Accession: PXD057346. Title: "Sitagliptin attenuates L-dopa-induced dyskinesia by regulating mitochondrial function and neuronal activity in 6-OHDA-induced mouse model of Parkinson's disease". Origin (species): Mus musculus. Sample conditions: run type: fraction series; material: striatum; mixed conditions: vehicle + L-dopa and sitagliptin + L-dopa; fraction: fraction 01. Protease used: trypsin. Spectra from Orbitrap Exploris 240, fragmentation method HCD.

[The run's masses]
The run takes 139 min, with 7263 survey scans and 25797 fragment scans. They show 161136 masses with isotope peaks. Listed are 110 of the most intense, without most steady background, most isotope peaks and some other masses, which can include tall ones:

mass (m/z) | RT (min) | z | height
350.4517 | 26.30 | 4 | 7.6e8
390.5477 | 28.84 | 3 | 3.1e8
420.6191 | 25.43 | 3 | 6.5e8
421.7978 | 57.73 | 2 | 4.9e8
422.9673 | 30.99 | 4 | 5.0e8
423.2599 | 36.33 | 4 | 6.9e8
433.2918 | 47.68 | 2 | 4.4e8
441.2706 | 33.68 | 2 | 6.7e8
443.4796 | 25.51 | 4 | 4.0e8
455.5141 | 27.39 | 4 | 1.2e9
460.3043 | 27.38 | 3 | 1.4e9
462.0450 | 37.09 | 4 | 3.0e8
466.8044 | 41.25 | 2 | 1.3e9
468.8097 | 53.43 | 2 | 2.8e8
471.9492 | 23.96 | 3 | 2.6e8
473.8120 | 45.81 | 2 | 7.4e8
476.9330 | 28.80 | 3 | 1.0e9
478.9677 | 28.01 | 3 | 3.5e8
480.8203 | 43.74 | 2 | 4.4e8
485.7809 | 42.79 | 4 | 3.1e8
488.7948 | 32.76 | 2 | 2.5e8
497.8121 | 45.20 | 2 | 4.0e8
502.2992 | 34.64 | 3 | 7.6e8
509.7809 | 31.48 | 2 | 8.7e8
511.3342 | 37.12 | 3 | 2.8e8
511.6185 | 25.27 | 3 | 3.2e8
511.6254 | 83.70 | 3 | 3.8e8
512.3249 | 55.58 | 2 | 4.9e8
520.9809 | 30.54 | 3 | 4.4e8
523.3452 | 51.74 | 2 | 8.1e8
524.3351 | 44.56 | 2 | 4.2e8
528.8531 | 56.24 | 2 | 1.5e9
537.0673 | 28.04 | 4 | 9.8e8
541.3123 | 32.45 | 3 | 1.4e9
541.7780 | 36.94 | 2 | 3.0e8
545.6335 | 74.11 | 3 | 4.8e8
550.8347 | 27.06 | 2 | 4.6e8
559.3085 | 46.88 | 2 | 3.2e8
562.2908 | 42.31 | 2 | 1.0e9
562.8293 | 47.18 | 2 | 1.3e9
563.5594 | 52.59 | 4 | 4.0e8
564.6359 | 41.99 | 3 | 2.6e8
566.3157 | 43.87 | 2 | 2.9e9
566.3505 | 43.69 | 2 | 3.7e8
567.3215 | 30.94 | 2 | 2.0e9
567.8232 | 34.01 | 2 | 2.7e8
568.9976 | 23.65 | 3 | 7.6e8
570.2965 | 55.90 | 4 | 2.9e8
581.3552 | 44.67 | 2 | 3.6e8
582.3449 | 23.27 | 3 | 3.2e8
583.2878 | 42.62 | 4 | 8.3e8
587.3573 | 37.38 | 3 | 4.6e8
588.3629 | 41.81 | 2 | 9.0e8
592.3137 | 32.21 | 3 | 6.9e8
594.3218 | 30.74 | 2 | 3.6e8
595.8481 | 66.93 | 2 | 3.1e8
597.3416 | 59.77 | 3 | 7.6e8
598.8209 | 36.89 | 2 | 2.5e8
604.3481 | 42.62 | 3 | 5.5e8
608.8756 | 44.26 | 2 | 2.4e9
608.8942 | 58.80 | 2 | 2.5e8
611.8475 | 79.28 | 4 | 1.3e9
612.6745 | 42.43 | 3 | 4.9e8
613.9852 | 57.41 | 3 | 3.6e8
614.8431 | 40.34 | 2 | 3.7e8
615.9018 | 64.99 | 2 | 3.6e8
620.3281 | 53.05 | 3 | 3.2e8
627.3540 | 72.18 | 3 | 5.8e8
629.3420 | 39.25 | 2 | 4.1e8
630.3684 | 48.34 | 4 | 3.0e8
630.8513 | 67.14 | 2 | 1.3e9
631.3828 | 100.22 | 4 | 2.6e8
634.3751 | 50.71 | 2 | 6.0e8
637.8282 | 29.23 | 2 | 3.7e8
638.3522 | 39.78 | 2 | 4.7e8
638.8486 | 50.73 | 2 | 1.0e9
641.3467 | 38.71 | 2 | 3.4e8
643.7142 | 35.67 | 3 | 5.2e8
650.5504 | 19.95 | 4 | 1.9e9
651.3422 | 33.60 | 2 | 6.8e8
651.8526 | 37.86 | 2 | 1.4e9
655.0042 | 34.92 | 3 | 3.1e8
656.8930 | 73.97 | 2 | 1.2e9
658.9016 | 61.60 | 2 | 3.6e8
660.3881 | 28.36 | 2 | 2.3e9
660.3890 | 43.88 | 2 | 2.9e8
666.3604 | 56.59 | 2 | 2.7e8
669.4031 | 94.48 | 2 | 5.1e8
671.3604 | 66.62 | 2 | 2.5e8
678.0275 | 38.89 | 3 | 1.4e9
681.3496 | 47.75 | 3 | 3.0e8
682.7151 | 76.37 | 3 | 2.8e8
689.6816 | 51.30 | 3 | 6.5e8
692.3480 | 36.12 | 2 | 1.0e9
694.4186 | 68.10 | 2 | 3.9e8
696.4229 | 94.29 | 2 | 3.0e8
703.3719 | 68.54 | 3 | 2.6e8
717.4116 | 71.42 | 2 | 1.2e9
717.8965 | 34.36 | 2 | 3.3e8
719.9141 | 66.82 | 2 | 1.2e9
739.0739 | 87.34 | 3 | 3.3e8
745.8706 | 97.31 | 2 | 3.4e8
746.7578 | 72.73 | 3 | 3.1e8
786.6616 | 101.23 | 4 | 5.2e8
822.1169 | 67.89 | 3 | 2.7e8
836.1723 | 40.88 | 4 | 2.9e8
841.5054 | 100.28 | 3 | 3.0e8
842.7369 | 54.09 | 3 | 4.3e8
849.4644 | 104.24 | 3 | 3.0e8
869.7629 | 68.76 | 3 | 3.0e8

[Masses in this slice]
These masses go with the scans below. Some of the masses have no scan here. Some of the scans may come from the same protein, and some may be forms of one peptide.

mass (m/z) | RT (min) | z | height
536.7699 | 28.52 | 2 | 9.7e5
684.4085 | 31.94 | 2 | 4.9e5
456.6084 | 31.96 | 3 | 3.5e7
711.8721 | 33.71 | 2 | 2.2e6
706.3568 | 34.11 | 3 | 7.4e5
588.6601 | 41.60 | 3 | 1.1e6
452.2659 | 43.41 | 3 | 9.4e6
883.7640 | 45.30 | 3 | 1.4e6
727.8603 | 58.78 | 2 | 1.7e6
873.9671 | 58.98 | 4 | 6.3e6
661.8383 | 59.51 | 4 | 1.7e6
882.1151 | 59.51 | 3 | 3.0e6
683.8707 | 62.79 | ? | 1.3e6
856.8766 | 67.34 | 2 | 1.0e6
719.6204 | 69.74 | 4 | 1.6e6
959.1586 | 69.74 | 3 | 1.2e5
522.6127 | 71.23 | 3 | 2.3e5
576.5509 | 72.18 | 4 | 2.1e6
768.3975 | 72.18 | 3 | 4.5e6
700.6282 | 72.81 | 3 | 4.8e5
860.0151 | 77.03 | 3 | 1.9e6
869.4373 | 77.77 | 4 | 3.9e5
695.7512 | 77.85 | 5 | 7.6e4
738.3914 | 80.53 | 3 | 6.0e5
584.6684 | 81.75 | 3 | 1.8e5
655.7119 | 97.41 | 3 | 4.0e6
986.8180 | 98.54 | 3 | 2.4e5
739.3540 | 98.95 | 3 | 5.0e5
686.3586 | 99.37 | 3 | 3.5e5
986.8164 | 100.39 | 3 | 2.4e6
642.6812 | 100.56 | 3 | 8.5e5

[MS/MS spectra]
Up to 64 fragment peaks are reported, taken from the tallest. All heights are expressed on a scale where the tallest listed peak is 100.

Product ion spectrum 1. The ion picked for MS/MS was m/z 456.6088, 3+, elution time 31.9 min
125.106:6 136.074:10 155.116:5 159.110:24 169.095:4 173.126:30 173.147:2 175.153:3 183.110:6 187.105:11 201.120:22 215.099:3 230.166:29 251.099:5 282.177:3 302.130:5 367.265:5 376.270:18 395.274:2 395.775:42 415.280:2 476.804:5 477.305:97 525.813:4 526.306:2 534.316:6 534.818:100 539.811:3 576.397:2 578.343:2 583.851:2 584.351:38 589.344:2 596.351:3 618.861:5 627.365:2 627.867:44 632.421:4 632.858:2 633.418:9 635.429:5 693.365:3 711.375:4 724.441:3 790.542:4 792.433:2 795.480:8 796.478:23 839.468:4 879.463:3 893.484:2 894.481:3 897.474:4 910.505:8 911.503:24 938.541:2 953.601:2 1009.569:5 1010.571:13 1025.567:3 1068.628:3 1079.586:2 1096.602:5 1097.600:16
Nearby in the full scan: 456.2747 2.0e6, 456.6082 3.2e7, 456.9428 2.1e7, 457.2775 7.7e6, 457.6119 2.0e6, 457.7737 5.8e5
Candidate: LSVDYGK(+229.16)K(+229.16) (confidence 99%)
Fragment annotation: y1 376.270, y2^2 367.265, y3 790.542, y3^2 395.775, y4 953.601, y4^2 477.305, y5 1068.628, y5^2 534.818, y6^2 584.351, y7^2 627.867, b2 201.120, y5-18^2 525.813, y5-17^2 526.306, y7-18^2 618.861, b2-18 183.110, b3-18 282.177, a2 173.126, internal SV-28 159.110, internal SV-18 169.095, internal SV 187.105, internal VD 215.099, internal SVD 302.130, internal GK(+229.16) 415.280, internal YGK(+229.16) 578.343, internal DYGK(+229.16) 693.365, immonium Y 136.074, tag ion 230.166

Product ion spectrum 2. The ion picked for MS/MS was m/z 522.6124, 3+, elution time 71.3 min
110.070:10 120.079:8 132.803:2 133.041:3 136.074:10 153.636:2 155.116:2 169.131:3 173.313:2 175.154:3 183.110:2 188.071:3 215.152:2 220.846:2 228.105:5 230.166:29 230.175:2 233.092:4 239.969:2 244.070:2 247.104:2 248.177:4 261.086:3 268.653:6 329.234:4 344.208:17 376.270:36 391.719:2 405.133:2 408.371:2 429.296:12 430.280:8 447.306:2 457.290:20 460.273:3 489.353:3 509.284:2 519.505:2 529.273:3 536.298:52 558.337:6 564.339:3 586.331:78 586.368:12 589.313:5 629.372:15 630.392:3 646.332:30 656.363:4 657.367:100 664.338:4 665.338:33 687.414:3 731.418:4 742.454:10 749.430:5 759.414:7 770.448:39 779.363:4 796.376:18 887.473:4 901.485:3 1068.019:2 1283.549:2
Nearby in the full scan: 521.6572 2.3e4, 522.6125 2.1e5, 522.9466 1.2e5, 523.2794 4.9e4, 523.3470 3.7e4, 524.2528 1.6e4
Candidate: (+229.16)-NIEALMEC(+57.02)K(+229.16) (confidence 99%)
Fragment annotation: y1 376.270, y2 536.298, y2^2 268.653, y3 665.338, y4 796.376, b1 344.208, b2 457.290, b3 586.331, b4 657.367, b5 770.448, b6 901.485, a2 429.296, a3 558.337, a4 629.372, a5 742.454, internal ME-28 233.092, internal ME 261.086, immonium C(cam) 133.041, tag ion 230.166

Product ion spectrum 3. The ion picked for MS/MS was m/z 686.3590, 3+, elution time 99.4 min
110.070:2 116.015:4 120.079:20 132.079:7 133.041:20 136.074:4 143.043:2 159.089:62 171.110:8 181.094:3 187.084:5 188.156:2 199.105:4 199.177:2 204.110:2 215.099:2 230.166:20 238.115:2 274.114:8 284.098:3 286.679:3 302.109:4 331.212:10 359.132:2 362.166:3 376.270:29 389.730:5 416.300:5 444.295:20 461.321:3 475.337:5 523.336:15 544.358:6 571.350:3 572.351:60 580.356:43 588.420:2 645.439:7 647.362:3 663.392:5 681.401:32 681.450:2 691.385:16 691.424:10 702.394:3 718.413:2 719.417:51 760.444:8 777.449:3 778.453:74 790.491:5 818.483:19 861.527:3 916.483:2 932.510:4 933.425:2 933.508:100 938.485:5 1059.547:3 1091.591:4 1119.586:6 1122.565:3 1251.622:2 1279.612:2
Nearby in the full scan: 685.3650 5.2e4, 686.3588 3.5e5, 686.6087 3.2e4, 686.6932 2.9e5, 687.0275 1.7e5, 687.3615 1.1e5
Candidate: (+229.16)-TIQFVDWC(+57.02)PTGFK(+229.16) (confidence 99%)
Fragment annotation: y1 376.270, y2 523.336, y3 580.356, y4 681.401, y5 778.453, y5^2 389.730, y6 938.485, b1 331.212, b2 444.295, b3 572.351, b4 719.417, b5 818.483, b6 933.508, b7 1119.586, b8 1279.612, y4-18 663.392, y5-18 760.444, b4-17 702.394, b6-17 916.483, a2 416.300, a3 544.358, a4 691.424, a5 790.491, a7 1091.591, a8 1251.622, internal PT-28 171.110, internal PT-18 181.094, internal PT 199.105, internal VD 215.099, internal DW-28 274.114, internal DW 302.109, internal C(+57.02)PT 359.132, internal FVD 362.166, immonium F 120.079, immonium C(cam) 133.041, immonium W 159.089, tag ion 230.166

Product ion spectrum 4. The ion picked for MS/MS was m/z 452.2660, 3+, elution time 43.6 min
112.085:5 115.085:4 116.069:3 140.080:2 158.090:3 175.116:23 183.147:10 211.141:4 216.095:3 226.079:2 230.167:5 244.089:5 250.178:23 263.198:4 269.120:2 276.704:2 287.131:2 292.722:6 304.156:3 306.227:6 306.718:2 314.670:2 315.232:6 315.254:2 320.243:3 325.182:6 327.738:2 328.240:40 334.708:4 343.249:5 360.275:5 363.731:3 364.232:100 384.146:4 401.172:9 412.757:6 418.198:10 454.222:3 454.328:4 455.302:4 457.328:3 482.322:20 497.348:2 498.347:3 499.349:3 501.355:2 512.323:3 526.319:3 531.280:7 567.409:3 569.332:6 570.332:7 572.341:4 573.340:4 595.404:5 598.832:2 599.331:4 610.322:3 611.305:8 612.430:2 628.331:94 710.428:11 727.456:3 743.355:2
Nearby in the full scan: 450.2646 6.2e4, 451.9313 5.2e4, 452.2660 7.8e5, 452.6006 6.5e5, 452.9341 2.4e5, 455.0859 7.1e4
Candidate: (+229.16)-LRIDPINER (confidence 99%)
Fragment annotation: y1 175.116, y2 304.156, y3 418.198, y4 531.280, y5 628.331, y5^2 314.670, y6 743.355, b1 343.249, b2 499.349, b2^2 250.178, b3 612.430, b3^2 306.718, b4 727.456, b4^2 364.232, b5^2 412.757, b7^2 526.319, y1-17 158.090, y2-17 287.131, y3-17 401.172, y5-18 610.322, y5-17 611.305, b2-17 482.322, b3-17 595.404, b4-17 710.428, a1 315.254, internal PI-28 183.147, internal PI 211.141, internal NE-28 216.095, internal NE-18 226.079, internal NE 244.089, internal PIN 325.182, internal PINE 454.222, immonium R-17 112.085, tag ion 230.167

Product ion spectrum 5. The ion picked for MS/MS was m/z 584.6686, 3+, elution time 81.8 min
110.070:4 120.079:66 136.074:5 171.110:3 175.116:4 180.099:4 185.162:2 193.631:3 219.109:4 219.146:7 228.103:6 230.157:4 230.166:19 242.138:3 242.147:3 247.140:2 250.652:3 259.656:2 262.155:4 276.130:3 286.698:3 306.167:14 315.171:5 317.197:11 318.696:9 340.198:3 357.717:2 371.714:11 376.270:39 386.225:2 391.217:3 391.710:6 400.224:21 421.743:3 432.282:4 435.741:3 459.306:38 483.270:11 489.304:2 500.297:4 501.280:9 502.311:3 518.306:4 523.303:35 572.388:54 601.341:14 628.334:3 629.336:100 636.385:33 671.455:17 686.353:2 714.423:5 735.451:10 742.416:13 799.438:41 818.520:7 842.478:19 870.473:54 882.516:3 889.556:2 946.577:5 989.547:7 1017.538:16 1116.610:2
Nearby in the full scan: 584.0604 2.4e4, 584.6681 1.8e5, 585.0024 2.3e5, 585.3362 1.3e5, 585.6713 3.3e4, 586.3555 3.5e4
Candidate: (+229.16)-SPSQIGAFVLM(+15.99)K(+229.16) (confidence 99%)
Fragment annotation: y1 376.270, y2 523.303, y2^2 262.155, y3 636.385, y3^2 318.696, y4 735.451, y5 882.516, b1 317.197, b3 501.280, b4 629.336, b5 742.416, b6 799.438, b7 870.473, b8 1017.538, b9 1116.610, y2-64 459.306, y2-64^2 230.157, y3-64 572.388, y3-64^2 286.698, y4-64 671.455, y5-64 818.520, y6-64 889.556, y7-64 946.577, b3-18 483.270, a4 601.341, a5 714.423, a7 842.478, a8 989.547, internal IG 171.110, internal AF 219.109, internal FV-28 219.146, internal QI 242.147, internal FV 247.140, internal GAF 276.130, immonium F 120.079, tag ion 230.166

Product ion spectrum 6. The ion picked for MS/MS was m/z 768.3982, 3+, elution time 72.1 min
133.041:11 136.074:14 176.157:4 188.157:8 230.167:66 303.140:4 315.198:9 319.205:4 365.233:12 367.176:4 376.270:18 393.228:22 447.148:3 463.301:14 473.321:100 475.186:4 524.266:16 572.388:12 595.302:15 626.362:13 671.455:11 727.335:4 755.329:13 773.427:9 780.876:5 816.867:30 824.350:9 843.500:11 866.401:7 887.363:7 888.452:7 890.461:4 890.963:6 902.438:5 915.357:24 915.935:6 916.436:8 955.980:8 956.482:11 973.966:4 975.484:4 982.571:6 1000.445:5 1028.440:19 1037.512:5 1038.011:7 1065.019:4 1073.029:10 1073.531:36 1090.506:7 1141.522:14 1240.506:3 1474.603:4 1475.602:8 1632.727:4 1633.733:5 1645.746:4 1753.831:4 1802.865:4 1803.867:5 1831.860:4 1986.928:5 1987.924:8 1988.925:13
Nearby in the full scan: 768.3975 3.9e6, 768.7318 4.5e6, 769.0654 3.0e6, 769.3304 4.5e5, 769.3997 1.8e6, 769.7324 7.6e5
Candidate: (+229.16)-YMAC(+57.02)C(+57.02)LLYRGDVVPK(+229.16) (confidence 99%)
Fragment annotation: y1 376.270, y2 473.321, y3 572.388, y4 671.455, y6 843.500, y13^2 890.461, y14^2 955.980, b1 393.228, b2 524.266, b3 595.302, b4 755.329, b5 915.357, b6 1028.440, b7 1141.522, b11 1632.727, b11^2 816.867, b12^2 866.401, b13^2 915.935, y7-17 982.571, a1 365.233, a4 727.335, a5 887.363, a6 1000.445, immonium C(cam) 133.041, immonium Y 136.074, tag ion 230.167, y13^2 13C 890.963, b13^2 13C 916.436, y14^2 13C 956.482, b11 13C 1633.733

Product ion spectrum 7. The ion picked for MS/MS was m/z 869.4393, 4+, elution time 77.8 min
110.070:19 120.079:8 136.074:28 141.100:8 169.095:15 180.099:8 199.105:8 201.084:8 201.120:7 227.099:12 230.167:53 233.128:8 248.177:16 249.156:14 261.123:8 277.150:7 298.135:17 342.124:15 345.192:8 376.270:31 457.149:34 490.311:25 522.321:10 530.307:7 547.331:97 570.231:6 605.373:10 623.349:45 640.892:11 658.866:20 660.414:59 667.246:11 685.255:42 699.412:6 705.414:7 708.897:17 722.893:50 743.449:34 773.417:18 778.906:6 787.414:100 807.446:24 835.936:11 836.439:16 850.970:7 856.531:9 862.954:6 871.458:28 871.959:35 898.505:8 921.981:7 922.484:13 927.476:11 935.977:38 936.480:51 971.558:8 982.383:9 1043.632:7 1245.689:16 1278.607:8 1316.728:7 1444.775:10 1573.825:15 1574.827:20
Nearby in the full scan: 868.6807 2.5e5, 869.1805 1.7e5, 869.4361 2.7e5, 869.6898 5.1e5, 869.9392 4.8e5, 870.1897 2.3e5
Candidate: (+229.16)-DVK(+229.16)IESDAQEPAEPEDDLDIM(+15.99)LGNK(+229.16) (confidence 99%)
Fragment annotation: y1 376.270, y2 490.311, y3 547.331, y4 660.414, y5 807.446, b1 345.192, b5 1043.632, b5^2 522.321, b7 1245.689, b7^2 623.349, b8 1316.728, b8^2 658.866, b9 1444.775, b9^2 722.893, b10 1573.825, b10^2 787.414, b11^2 835.936, b12^2 871.458, b13^2 935.977, y3-17 530.307, y5-64 743.449, y6-64 856.531, y7-64 971.558, b10-17^2 778.906, internal PA-28 141.100, internal PA 169.095, internal EP-28 199.105, internal AE 201.084, internal EP 227.099, internal IM(+15.99)-28 233.128, internal IM(+15.99) 261.123, internal EPA 298.135, internal PED 342.124, internal PEDD 457.149, internal PEDDL 570.231, internal PEDDLD 685.255, tag ion 230.167, b11^2 13C 836.439, b12^2 13C 871.959, b13^2 13C 936.480, b10 13C 1574.827

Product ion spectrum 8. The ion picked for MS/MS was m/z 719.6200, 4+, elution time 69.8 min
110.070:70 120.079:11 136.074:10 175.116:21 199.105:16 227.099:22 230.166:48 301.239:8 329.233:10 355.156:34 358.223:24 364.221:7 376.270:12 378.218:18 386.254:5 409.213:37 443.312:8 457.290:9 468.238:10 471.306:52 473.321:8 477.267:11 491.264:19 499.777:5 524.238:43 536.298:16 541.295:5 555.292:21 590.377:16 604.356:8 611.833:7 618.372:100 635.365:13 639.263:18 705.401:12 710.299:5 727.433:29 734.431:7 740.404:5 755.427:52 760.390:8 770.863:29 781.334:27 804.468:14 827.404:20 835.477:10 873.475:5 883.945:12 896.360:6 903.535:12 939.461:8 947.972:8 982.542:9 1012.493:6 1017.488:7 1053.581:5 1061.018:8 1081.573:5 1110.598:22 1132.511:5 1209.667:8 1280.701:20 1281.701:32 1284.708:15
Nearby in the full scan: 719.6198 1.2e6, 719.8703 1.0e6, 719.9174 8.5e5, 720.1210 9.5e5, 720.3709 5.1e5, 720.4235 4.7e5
Candidate: (+229.16)-QLFHPEQLITGK(+229.16)EDAAN(+0.98)N(+0.98)YAR (confidence 99%)
Fragment annotation: y1 175.116, y3 409.213, y4 524.238, y5 639.263, y6 710.299, y7 781.334, y8 896.360, y12^2 770.863, y13^2 827.404, y14^2 883.945, y15^2 947.972, y16^2 1012.493, y17^2 1061.018, b1 358.223, b2 471.306, b3 618.372, b4 755.427, b4^2 378.218, b6^2 491.264, b7^2 555.292, b8^2 611.833, y15-17^2 939.461, b16-17^2 1110.598, a2 443.312, a3 590.377, a4 727.433, internal PE-28 199.105, internal PE 227.099, internal PEQ 355.156, internal PEQL 468.238, immonium H 110.070, immonium F 120.079, immonium Y 136.074, tag ion 230.166

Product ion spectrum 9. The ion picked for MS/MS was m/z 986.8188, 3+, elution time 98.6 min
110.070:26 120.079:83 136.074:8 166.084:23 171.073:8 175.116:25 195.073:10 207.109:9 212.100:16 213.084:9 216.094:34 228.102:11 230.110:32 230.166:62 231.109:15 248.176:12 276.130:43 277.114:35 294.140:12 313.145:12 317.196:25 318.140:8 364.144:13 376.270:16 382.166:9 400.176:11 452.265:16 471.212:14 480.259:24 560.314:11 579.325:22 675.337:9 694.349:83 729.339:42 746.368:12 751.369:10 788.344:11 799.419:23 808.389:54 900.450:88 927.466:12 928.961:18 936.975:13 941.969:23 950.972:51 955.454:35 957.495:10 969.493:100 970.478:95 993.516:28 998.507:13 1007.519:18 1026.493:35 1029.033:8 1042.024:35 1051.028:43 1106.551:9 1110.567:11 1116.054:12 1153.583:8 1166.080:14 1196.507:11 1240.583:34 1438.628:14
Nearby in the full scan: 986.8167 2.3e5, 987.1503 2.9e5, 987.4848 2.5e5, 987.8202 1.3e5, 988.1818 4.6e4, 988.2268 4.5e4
Candidate: (+229.16)-SYVN(+0.98)GGFAVDK(+229.16)SDTISFTQTSQF (confidence 99%)
Fragment annotation: y1 166.084, y2 294.140, b1 317.196, b2 480.259, b3 579.325, b4 694.349, b5 751.369, b6 808.389, b7 955.454, b8 1026.493, b10 1240.583, b11^2 799.419, b13^2 900.450, b14^2 950.972, b15^2 1007.519, b16^2 1051.028, y2-18 276.130, y2-17 277.114, y3-17 364.144, b14-18^2 941.969, b15-18^2 998.507, b16-18^2 1042.024, b17-17^2 1116.054, b18-18^2 1166.080, a2 452.265, a7 927.466, internal TQ-18 212.100, internal SQ 216.094, internal TQ 230.110, internal DK(+229.16)S 560.314, internal DK(+229.16)SD 675.337, immonium F 120.079, immonium Y 136.074, tag ion 230.166

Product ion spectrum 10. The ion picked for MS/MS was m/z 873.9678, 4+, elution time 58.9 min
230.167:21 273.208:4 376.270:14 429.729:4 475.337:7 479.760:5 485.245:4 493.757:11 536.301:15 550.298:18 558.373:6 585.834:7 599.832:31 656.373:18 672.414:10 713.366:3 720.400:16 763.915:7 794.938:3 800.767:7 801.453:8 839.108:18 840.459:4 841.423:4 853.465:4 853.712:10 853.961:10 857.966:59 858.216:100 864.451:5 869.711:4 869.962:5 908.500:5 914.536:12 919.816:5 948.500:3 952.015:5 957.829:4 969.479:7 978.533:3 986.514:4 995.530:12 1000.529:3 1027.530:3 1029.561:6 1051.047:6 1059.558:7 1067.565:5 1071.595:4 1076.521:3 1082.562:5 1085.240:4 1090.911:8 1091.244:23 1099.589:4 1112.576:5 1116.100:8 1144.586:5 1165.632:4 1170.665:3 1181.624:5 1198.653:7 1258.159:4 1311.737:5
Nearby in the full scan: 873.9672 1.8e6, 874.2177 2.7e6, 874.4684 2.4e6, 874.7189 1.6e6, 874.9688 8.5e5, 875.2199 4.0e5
Candidate: (+229.16)-GTGREQQIVIQSSGGLSK(+229.16)DDIENM(+15.99)VK(+229.16) (confidence 99%)
Fragment annotation: y1 376.270, y2 475.337, y6 978.533, y15^2 1027.530, b6^2 429.729, b7 986.514, b7^2 493.757, b8 1099.589, b8^2 550.298, b9 1198.653, b9^2 599.832, b10 1311.737, b10^2 656.373, b11^2 720.400, b12^2 763.915, b15^2 864.451, b19^3 800.767, b20^2 1258.159, b20^3 839.108, b22^3 919.816, b23^3 957.829, y3-64 558.373, y4-64 672.414, y5-64 801.453, y6-64 914.536, y7-64 1029.561, y8-64 1144.586, y15-64^2 995.530, b5-17 713.366, b6-17 841.423, b7-17 969.479, b7-17^2 485.245, b8-17 1082.562, b9-17 1181.624, a8 1071.595, a9 1170.665, precursor-64^4 857.966, precursor-17^4 869.711, tag ion 230.167, precursor-64^4 13C 858.216, precursor-17^4 13C 869.962

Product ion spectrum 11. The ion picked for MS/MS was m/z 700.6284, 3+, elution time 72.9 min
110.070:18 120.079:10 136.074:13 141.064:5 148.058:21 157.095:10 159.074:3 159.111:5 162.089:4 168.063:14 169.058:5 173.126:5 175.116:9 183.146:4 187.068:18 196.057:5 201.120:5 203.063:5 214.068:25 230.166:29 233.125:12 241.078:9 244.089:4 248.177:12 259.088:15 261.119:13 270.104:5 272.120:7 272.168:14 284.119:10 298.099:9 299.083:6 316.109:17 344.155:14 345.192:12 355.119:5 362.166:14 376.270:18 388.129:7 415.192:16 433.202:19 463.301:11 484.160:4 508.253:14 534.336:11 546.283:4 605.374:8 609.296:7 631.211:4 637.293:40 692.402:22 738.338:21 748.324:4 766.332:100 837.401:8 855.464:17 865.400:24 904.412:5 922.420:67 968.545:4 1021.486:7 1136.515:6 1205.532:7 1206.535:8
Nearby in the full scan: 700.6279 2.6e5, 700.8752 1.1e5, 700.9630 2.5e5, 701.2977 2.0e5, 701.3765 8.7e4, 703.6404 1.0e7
Candidate: (+229.16)-DYEEVGVDSVEGEGEEE (confidence 99%)
Fragment annotation: y1 148.058, b1 345.192, b2 508.253, b3 637.293, b4 766.332, b5 865.400, b6 922.420, b7 1021.486, b8 1136.515, y2-18 259.088, y3-18 388.129, y6-18 631.211, b4-18 748.324, b6-18 904.412, b9-18 1205.532, a3 609.296, a4 738.338, a5 837.401, internal VG 157.095, internal EG-28 159.074, internal EG-18 169.058, internal EG 187.068, internal DS 203.063, internal GEG 244.089, internal GVD 272.120, internal EGE-18 298.099, internal EGE 316.109, immonium Y 136.074, tag ion 230.166, b9-18 13C 1206.535

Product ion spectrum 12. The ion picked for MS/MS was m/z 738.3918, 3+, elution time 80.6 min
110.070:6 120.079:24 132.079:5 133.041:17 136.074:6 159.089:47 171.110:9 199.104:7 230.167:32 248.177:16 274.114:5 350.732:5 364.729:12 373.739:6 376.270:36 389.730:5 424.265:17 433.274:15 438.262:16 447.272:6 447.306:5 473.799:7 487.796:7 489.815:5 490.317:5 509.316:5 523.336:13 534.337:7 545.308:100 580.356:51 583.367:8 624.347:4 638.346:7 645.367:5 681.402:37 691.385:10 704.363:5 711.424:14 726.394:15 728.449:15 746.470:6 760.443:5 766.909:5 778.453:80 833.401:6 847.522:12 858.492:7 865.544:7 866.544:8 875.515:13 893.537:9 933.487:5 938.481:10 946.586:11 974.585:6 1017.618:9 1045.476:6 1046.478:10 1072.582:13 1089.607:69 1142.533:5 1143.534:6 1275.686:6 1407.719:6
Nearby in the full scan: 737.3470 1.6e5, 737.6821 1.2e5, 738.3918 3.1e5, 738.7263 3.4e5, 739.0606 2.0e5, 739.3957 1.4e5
Against scan 3, this peptide measures about 156.10 Da heavier. The peaks in common include scan 3's y1, y2, y3, y4, y5, y5^2 and y6. Shifted by that mass: that scan's b3 to 728.449 (b4 here), b4 to 875.515 (b5 here), b5 to 974.585 (b6 here), b6 to 1089.607 (b7 here), b7 to 1275.686 (b8 here).
Candidate: (+229.16)-RTIQFVDWC(+57.02)PTGFK(+229.16) (confidence 99%)
Fragment annotation: y1 376.270, y2 523.336, y3 580.356, y4 681.402, y5 778.453, y5^2 389.730, y6 938.481, b4 728.449, b4^2 364.729, b5 875.515, b5^2 438.262, b6 974.585, b6^2 487.796, b7 1089.607, b7^2 545.308, b8 1275.686, b8^2 638.346, y5-18 760.443, b3-17 583.367, b4-17 711.424, b5-17 858.492, b7-17 1072.582, a5 847.522, a6 946.586, internal PT-28 171.110, internal PT 199.104, immonium F 120.079, immonium C(cam) 133.041, immonium W 159.089, tag ion 230.167

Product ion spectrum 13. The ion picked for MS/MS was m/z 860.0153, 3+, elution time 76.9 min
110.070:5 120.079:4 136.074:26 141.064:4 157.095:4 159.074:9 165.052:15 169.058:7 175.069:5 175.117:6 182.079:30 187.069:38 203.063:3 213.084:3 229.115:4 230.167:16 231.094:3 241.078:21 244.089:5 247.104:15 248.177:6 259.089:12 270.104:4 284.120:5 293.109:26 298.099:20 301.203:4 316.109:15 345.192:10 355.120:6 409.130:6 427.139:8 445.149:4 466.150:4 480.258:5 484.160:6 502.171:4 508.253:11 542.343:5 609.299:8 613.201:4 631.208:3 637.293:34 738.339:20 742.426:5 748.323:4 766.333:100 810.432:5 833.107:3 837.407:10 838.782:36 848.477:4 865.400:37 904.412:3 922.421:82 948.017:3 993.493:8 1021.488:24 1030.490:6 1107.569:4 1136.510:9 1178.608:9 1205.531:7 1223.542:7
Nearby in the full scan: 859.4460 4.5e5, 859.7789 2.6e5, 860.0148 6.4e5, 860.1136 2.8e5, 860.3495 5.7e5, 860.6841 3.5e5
Compared with scan 11, this peptide measures about 478.16 Da heavier. Recurring here: scan 11's b1, b2, b3, b4, b5, b6, b7 and b8.
Candidate: (+229.16)-DYEEVGVDSVEGEGEEEGEEY (confidence 99%)
Fragment annotation: y1 182.079, b1 345.192, b2 508.253, b3 637.293, b4 766.333, b5 865.400, b6 922.421, b7 1021.488, b8 1136.510, b9 1223.542, y2-18 293.109, b4-18 748.323, b6-18 904.412, b9-18 1205.531, a2 480.258, a3 609.299, a4 738.339, a5 837.407, a7 993.493, internal VG 157.095, internal EG-28 159.074, internal EG-18 169.058, internal DS-28 175.069, internal EG 187.069, internal DS 203.063, internal EV 229.115, internal EE-28 231.094, internal EE-18 241.078, internal GEG 244.089, internal EE 259.089, internal EGE-18 298.099, internal EGE 316.109, internal EGEE 445.149, immonium Y 136.074, tag ion 230.167

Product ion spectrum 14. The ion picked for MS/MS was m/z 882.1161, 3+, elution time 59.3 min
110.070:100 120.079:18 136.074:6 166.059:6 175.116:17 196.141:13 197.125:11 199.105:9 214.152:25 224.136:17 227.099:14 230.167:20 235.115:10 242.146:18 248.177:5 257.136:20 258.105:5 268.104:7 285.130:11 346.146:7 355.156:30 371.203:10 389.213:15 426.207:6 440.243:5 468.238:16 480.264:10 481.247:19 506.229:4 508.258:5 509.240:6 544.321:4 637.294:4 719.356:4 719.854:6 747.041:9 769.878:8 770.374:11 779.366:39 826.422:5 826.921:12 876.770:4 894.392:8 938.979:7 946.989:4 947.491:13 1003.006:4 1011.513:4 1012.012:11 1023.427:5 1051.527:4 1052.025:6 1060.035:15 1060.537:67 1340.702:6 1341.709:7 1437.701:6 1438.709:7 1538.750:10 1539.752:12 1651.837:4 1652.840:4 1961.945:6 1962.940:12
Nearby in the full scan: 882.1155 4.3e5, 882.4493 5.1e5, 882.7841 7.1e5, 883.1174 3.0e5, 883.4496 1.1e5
Candidate: QLFHPEQLITGK(+229.16)EDAANNYAR (confidence 99%)
Fragment annotation: y1 175.116, y5 637.294, y7 779.366, y8 894.392, y9 1023.427, y11 1437.701, y11^2 719.356, y12 1538.750, y12^2 769.878, y13 1651.837, y13^2 826.422, y15^2 946.989, y16^2 1011.513, y17^2 1060.035, b2 242.146, b3 389.213, y4-17 506.229, y17-17^2 1051.527, b2-18 224.136, b3-18 371.203, b4-18 508.258, b4-17 509.240, a2 214.152, internal PE-28 199.105, internal PE 227.099, internal HP 235.115, internal FH-28 257.136, internal EQ 258.105, internal FH 285.130, internal PEQ 355.156, internal PEQL 468.238, internal GK(+229.16)E 544.321, immonium H 110.070, immonium F 120.079, immonium Y 136.074, tag ion 230.167, y11^2 13C 719.854, y12^2 13C 770.374, y17-17^2 13C 1052.025, y11 13C 1438.709, y12 13C 1539.752, y13 13C 1652.840

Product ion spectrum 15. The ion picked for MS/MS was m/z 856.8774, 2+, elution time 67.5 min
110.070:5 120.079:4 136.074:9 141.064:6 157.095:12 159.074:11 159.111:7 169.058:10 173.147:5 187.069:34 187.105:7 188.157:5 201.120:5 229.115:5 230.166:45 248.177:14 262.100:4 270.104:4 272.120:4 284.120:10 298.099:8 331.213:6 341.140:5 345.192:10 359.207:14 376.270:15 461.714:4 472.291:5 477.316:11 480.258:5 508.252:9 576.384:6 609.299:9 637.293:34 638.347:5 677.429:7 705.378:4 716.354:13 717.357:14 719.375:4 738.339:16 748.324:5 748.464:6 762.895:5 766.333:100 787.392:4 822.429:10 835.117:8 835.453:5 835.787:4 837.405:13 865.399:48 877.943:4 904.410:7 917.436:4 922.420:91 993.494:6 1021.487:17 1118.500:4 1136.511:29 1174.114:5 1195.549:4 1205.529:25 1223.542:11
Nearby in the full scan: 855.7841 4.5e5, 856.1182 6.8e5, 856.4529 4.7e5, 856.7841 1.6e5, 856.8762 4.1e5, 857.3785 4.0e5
Against scan 11, this peptide measures about 387.12 Da lighter. The peaks in common include that scan's b1, b2, b3, b4, b5, b6, b7 and b8.
Candidate: (+229.16)-DYEEVGVDSVEGEG (confidence 99%)
Fragment annotation: y3 262.100, b1 345.192, b2 508.252, b3 637.293, b4 766.333, b5 865.399, b6 922.420, b7 1021.487, b8 1136.511, b9 1223.542, y2-18 187.069, b4-18 748.324, b6-18 904.410, b8-18 1118.500, b9-18 1205.529, a2 480.258, a3 609.299, a4 738.339, a5 837.405, a7 993.494, a9 1195.549, internal VG 157.095, internal SV-28 159.111, internal SV 187.105, internal EV-28 201.120, internal EV 229.115, internal GVD 272.120, immonium Y 136.074, tag ion 230.166

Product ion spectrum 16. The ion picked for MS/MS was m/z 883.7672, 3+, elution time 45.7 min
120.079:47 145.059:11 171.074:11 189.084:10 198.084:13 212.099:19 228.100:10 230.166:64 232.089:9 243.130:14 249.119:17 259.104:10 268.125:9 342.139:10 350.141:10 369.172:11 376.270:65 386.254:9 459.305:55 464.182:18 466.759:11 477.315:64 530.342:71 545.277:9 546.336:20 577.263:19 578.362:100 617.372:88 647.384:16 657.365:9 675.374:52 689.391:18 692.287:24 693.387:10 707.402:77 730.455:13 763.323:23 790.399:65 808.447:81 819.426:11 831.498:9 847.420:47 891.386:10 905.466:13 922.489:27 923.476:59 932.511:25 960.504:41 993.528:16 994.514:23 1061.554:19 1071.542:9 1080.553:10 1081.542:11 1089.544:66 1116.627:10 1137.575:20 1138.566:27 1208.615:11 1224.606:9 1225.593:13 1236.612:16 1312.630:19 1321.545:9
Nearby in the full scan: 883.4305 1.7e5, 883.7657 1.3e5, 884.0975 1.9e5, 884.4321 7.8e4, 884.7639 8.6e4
Candidate: unidentified

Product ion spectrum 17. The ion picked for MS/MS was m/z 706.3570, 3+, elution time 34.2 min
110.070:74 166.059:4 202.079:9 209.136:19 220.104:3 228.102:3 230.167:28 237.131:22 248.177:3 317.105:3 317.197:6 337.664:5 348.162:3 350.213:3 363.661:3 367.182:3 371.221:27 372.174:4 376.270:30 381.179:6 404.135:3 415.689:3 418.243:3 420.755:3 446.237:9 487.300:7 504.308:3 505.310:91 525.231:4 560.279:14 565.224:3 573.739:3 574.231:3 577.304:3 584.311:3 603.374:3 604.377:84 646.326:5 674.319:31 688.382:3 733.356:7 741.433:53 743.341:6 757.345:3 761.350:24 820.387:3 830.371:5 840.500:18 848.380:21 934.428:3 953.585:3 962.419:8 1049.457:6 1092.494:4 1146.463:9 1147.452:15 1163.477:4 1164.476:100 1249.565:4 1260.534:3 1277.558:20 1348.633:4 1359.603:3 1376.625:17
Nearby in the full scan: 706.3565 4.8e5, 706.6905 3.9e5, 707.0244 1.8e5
Candidate: (+229.16)-SENNSSNSDIVHVEK(+229.16) (confidence 99%)
Fragment annotation: y1 376.270, y2 505.310, y3 604.377, y4 741.433, y4^2 371.221, y5 840.500, y5^2 420.755, y6 953.585, b1 317.197, b2 446.237, b3 560.279, b4 674.319, b5 761.350, b6 848.380, b7 962.419, b8 1049.457, b9 1164.476, b10 1277.558, b11 1376.625, b12^2 757.345, y2-18 487.300, b5-18 743.341, b6-18 830.371, b9-18 1146.463, b9-17 1147.452, b10-17 1260.534, b11-17 1359.603, a2 418.243, a4 646.326, a5 733.356, a6 820.387, a7 934.428, a10 1249.565, a11 1348.633, internal NS 202.079, internal VH-28 209.136, internal VH 237.131, internal NSD 317.105, internal IVH 350.213, internal SNSD 404.135, immonium H 110.070, tag ion 230.167

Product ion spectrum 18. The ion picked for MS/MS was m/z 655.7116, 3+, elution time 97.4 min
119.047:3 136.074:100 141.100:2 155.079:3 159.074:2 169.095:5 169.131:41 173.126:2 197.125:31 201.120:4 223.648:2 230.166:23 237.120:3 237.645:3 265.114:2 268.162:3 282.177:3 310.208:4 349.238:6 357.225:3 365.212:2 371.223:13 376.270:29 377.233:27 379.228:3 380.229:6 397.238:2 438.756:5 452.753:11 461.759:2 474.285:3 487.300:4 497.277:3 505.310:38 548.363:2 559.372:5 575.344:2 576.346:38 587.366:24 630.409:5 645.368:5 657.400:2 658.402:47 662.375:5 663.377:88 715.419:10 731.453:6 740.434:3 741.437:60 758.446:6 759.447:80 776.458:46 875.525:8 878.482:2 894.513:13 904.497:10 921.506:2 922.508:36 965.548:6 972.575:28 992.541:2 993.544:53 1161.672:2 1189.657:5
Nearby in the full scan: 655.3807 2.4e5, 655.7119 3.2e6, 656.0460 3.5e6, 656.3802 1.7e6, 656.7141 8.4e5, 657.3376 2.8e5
Candidate: (+229.16)-FPLATYAPVISAEK(+229.16) (confidence 99%)
Fragment annotation: y1 376.270, y2 505.310, y3 576.346, y4 663.377, y5 776.458, y6 875.525, y7 972.575, b1 377.233, b2 474.285, b3 587.366, b4 658.402, b5 759.447, b6 922.508, b7 993.544, y2-18 487.300, y4-18 645.368, y5-18 758.446, y9-17 1189.657, b5-18 741.437, b6-18 904.497, a1 349.238, a3 559.372, a4 630.409, a5 731.453, a6 894.513, a7 965.548, internal AP-28 141.100, internal SA 159.074, internal AP 169.095, internal PV-28 169.131, internal IS-28 173.126, internal PV 197.125, internal IS 201.120, internal TY-28 237.120, internal TY 265.114, internal APV 268.162, internal PLA 282.177, internal PVI 310.208, internal VISA 371.223, internal PVIS 397.238, immonium Y 136.074, tag ion 230.166

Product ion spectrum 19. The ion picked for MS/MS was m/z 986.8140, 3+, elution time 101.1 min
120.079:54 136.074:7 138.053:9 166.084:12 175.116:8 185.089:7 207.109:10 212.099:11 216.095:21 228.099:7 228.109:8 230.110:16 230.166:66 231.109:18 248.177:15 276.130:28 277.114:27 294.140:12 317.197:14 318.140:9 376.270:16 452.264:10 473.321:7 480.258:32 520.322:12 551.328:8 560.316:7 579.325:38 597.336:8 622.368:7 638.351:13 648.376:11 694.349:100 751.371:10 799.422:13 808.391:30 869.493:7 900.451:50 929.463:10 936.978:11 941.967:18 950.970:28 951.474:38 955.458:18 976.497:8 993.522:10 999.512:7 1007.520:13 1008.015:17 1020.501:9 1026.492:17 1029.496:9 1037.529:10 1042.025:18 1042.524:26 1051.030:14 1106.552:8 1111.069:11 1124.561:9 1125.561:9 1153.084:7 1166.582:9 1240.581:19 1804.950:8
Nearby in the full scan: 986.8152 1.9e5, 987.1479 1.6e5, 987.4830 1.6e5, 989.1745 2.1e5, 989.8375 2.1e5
The same precursor as scan 9, but 2 min later. The peaks in common include scan 9's b10, b11^2, b13^2, b14^2, b15^2, b16^2, y1 and y2.
Candidate: (+229.16)-SYVN(+0.98)GGFAVDK(+229.16)SDTISFTQTSQF (confidence 99%)
Fragment annotation: y1 166.084, y2 294.140, b1 317.197, b2 480.258, b3 579.325, b4 694.349, b5 751.371, b6 808.391, b7 955.458, b8 1026.492, b9 1125.561, b10 1240.581, b11^2 799.422, b13^2 900.451, b14^2 950.970, b15^2 1007.520, b16^2 1051.030, b17^2 1124.561, y2-18 276.130, y2-17 277.114, b14-18^2 941.967, b16-18^2 1042.025, b16-17^2 1042.524, b18-17^2 1166.582, a2 452.264, a3 551.328, internal TQ-18 212.099, internal SQ 216.095, internal TQ 230.110, internal DK(+229.16)S 560.316, immonium F 120.079, immonium Y 136.074, tag ion 230.166, b14^2 13C 951.474, b15^2 13C 1008.015

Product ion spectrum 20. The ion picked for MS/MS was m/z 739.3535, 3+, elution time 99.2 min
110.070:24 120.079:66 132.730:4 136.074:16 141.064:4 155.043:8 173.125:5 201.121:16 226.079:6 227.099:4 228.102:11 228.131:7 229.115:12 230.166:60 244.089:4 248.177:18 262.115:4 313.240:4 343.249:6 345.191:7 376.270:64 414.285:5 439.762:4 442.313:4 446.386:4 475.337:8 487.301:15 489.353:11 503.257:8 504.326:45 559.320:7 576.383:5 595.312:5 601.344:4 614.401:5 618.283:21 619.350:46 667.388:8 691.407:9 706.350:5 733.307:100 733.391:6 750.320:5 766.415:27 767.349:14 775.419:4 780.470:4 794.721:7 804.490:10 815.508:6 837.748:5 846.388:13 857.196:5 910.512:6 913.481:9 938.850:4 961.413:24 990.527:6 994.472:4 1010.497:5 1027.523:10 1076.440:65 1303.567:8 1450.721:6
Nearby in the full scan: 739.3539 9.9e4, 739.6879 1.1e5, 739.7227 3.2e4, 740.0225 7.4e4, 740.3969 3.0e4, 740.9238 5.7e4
Candidate: (+229.16)-DASDDLDDLNFFN(+0.98)QK(+229.16) (confidence 99%)
Fragment annotation: y1 376.270, y2 504.326, y3 619.350, y4 766.415, y5 913.481, y6 1027.523, b1 345.191, b3 503.257, b4 618.283, b5 733.307, b6 846.388, b7 961.413, b8 1076.440, b10 1303.567, y2-17 487.301, y3-18 601.344, y6-17 1010.497, internal DL-28 201.121, internal LN 228.131, internal DL 229.115, internal N(+0.98)Q 244.089, internal NF 262.115, immonium F 120.079, tag ion 230.166

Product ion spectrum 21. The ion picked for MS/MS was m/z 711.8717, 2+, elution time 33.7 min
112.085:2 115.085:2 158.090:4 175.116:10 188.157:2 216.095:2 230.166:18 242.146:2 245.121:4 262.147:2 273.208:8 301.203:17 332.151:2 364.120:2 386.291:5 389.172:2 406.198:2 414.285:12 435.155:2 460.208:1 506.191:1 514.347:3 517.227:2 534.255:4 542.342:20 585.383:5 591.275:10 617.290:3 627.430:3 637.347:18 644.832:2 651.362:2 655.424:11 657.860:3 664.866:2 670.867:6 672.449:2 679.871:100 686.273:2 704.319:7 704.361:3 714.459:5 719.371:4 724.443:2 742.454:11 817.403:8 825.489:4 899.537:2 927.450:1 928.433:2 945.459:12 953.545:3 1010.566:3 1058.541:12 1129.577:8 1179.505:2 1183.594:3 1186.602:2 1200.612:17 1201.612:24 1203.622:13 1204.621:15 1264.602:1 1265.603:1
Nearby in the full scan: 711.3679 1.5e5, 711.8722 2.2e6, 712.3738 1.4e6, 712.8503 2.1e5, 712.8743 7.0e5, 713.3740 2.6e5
Candidate: (+229.16)-AIQLSM(+15.99)QGSSR (confidence 99%)
Fragment annotation: y1 175.116, y2 262.147, y4 406.198, y5 534.255, b1 301.203, b2 414.285, b3 542.342, b4 655.424, b5 742.454, y1-17 158.090, y2-17 245.121, y3-17 332.151, y4-17 389.172, y5-17 517.227, y6-64 617.290, y7-64 704.319, y8-64 817.403, y9-64 945.459, y10-64 1058.541, b5-18 724.443, b6-64 825.489, b7-64 953.545, b8-64 1010.566, a1 273.208, a2 386.291, a3 514.347, a4 627.430, a5 714.459, precursor-64^2 679.871, immonium R-17 112.085, tag ion 230.166

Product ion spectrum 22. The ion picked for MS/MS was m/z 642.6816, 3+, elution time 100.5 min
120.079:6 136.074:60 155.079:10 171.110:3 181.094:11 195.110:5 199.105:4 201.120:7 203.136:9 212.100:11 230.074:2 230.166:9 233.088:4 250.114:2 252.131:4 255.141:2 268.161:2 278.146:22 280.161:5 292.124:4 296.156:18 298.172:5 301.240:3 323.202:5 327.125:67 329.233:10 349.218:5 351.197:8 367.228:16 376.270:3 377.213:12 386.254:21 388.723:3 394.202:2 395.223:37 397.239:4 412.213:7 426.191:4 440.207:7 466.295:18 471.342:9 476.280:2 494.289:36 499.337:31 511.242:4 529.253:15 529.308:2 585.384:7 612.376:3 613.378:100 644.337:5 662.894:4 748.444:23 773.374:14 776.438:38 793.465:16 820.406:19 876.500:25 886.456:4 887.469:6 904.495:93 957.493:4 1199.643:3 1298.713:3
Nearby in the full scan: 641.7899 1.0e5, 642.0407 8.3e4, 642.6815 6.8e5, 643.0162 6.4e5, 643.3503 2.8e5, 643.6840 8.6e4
Candidate: (+229.16)-VGINYQPPTVVPGGDLA (confidence 99%)
Fragment annotation: y2 203.136, y6 529.253, b1 329.233, b2 386.254, b3 499.337, b4 613.378, b5 776.438, b6 904.495, b9 1199.643, b10 1298.713, y6-18 511.242, b6-17 887.469, a1 301.240, a3 471.342, a4 585.384, a5 748.444, a6 876.500, internal PG 155.079, internal GI 171.110, internal PT-18 181.094, internal PP 195.110, internal PT 199.105, internal TV 201.120, internal PGG 212.100, internal GGD 230.074, internal PPT-18 278.146, internal PTV-18 280.161, internal YQ 292.124, internal PPT 296.156, internal PTV 298.172, internal PGGD 327.125, internal PPTV 395.223, internal PTVV 397.239, internal PGGDL 440.207, internal PPTVV 494.289, immonium Y 136.074, tag ion 230.166

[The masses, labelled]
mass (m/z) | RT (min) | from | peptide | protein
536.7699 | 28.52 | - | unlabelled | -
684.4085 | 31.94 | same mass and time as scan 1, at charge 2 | LSVDYGK(+229.16)K(+229.16) | Tuba1a (or a close relative)
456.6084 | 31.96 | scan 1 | LSVDYGK(+229.16)K(+229.16) | Tuba1a (or a close relative)
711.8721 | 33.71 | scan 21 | (+229.16)-AIQLSM(+15.99)QGSSR | Atxn3
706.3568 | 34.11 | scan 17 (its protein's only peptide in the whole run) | (+229.16)-SENNSSNSDIVHVEK(+229.16) | Bcl2l13 (rests on one peptide)
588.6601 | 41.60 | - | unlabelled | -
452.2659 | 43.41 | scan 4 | (+229.16)-LRIDPINER | Atxn3
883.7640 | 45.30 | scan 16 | unlabelled | -
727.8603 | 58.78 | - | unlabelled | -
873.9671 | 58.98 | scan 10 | (+229.16)-GTGREQQIVIQSSGGLSK(+229.16)DDIENM(+15.99)VK(+229.16) | Hspa9
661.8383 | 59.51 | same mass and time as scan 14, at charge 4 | QLFHPEQLITGK(+229.16)EDAANNYAR | Tuba1a (or a close relative)
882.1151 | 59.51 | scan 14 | QLFHPEQLITGK(+229.16)EDAANNYAR | Tuba1a (or a close relative)
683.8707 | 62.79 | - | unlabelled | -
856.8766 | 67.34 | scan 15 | (+229.16)-DYEEVGVDSVEGEG | Tuba1a (or a close relative)
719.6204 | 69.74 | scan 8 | (+229.16)-QLFHPEQLITGK(+229.16)EDAAN(+0.98)N(+0.98)YAR | Tuba1a (or a close relative)
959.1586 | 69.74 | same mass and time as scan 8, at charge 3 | (+229.16)-QLFHPEQLITGK(+229.16)EDAAN(+0.98)N(+0.98)YAR | Tuba1a (or a close relative)
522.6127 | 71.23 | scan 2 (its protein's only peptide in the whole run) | (+229.16)-NIEALMEC(+57.02)K(+229.16) | Phf3 (rests on one peptide)
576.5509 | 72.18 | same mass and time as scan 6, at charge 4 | (+229.16)-YMAC(+57.02)C(+57.02)LLYRGDVVPK(+229.16) | Tuba1a (or a close relative)
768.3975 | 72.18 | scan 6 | (+229.16)-YMAC(+57.02)C(+57.02)LLYRGDVVPK(+229.16) | Tuba1a (or a close relative)
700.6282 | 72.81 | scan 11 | (+229.16)-DYEEVGVDSVEGEGEEE | Tuba1a (or a close relative)
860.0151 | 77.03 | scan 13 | (+229.16)-DYEEVGVDSVEGEGEEEGEEY | Tuba1a (or a close relative)
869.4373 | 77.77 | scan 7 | (+229.16)-DVK(+229.16)IESDAQEPAEPEDDLDIM(+15.99)LGNK(+229.16) | Eif2s2
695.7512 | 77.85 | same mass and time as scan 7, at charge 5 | (+229.16)-DVK(+229.16)IESDAQEPAEPEDDLDIM(+15.99)LGNK(+229.16) | Eif2s2
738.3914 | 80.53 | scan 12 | (+229.16)-RTIQFVDWC(+57.02)PTGFK(+229.16) | Tuba1a (or a close relative)
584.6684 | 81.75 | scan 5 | (+229.16)-SPSQIGAFVLM(+15.99)K(+229.16) | Hspa9
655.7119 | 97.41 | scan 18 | (+229.16)-FPLATYAPVISAEK(+229.16) | Tuba1a (or a close relative)
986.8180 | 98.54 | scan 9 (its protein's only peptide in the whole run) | (+229.16)-SYVN(+0.98)GGFAVDK(+229.16)SDTISFTQTSQF | Slc1a1 (rests on one peptide)
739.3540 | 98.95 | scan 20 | (+229.16)-DASDDLDDLNFFN(+0.98)QK(+229.16) | Eif2s2
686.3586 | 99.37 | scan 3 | (+229.16)-TIQFVDWC(+57.02)PTGFK(+229.16) | Tuba1a (or a close relative)
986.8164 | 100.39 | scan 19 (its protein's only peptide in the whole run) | (+229.16)-SYVN(+0.98)GGFAVDK(+229.16)SDTISFTQTSQF | Slc1a1 (rests on one peptide)
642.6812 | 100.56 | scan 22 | (+229.16)-VGINYQPPTVVPGGDLA | Tuba1a (or a close relative)

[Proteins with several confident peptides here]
- Scans 1, 3, 6, 8, 11, 12, 13, 14, 15, 18 and 22: 10 peptides of Tubulin alpha-1A chain (Tuba1a, P68369). These scans cover residues 85-105, 157-164, 267-280, 312-326, 339-369 and 431-451 of its 451 residues. Each could also come from a close relative.
- Scans 4 and 21: 2 peptides of Ataxin-3 (Atxn3, Q9CVD2). These scans cover residues 102-110 and 252-262 of its 355 residues.
- Scans 5 and 10: 2 peptides of Stress-70 protein, mitochondrial (Hspa9, P38647). These scans cover residues 162-173 and 538-563 of its 679 residues.
- Scans 7 and 20: 2 peptides of Eukaryotic translation initiation factor 2 subunit 2 (Eif2s2, Q99L45). These scans cover residues 65-79 and 100-124 of its 331 residues.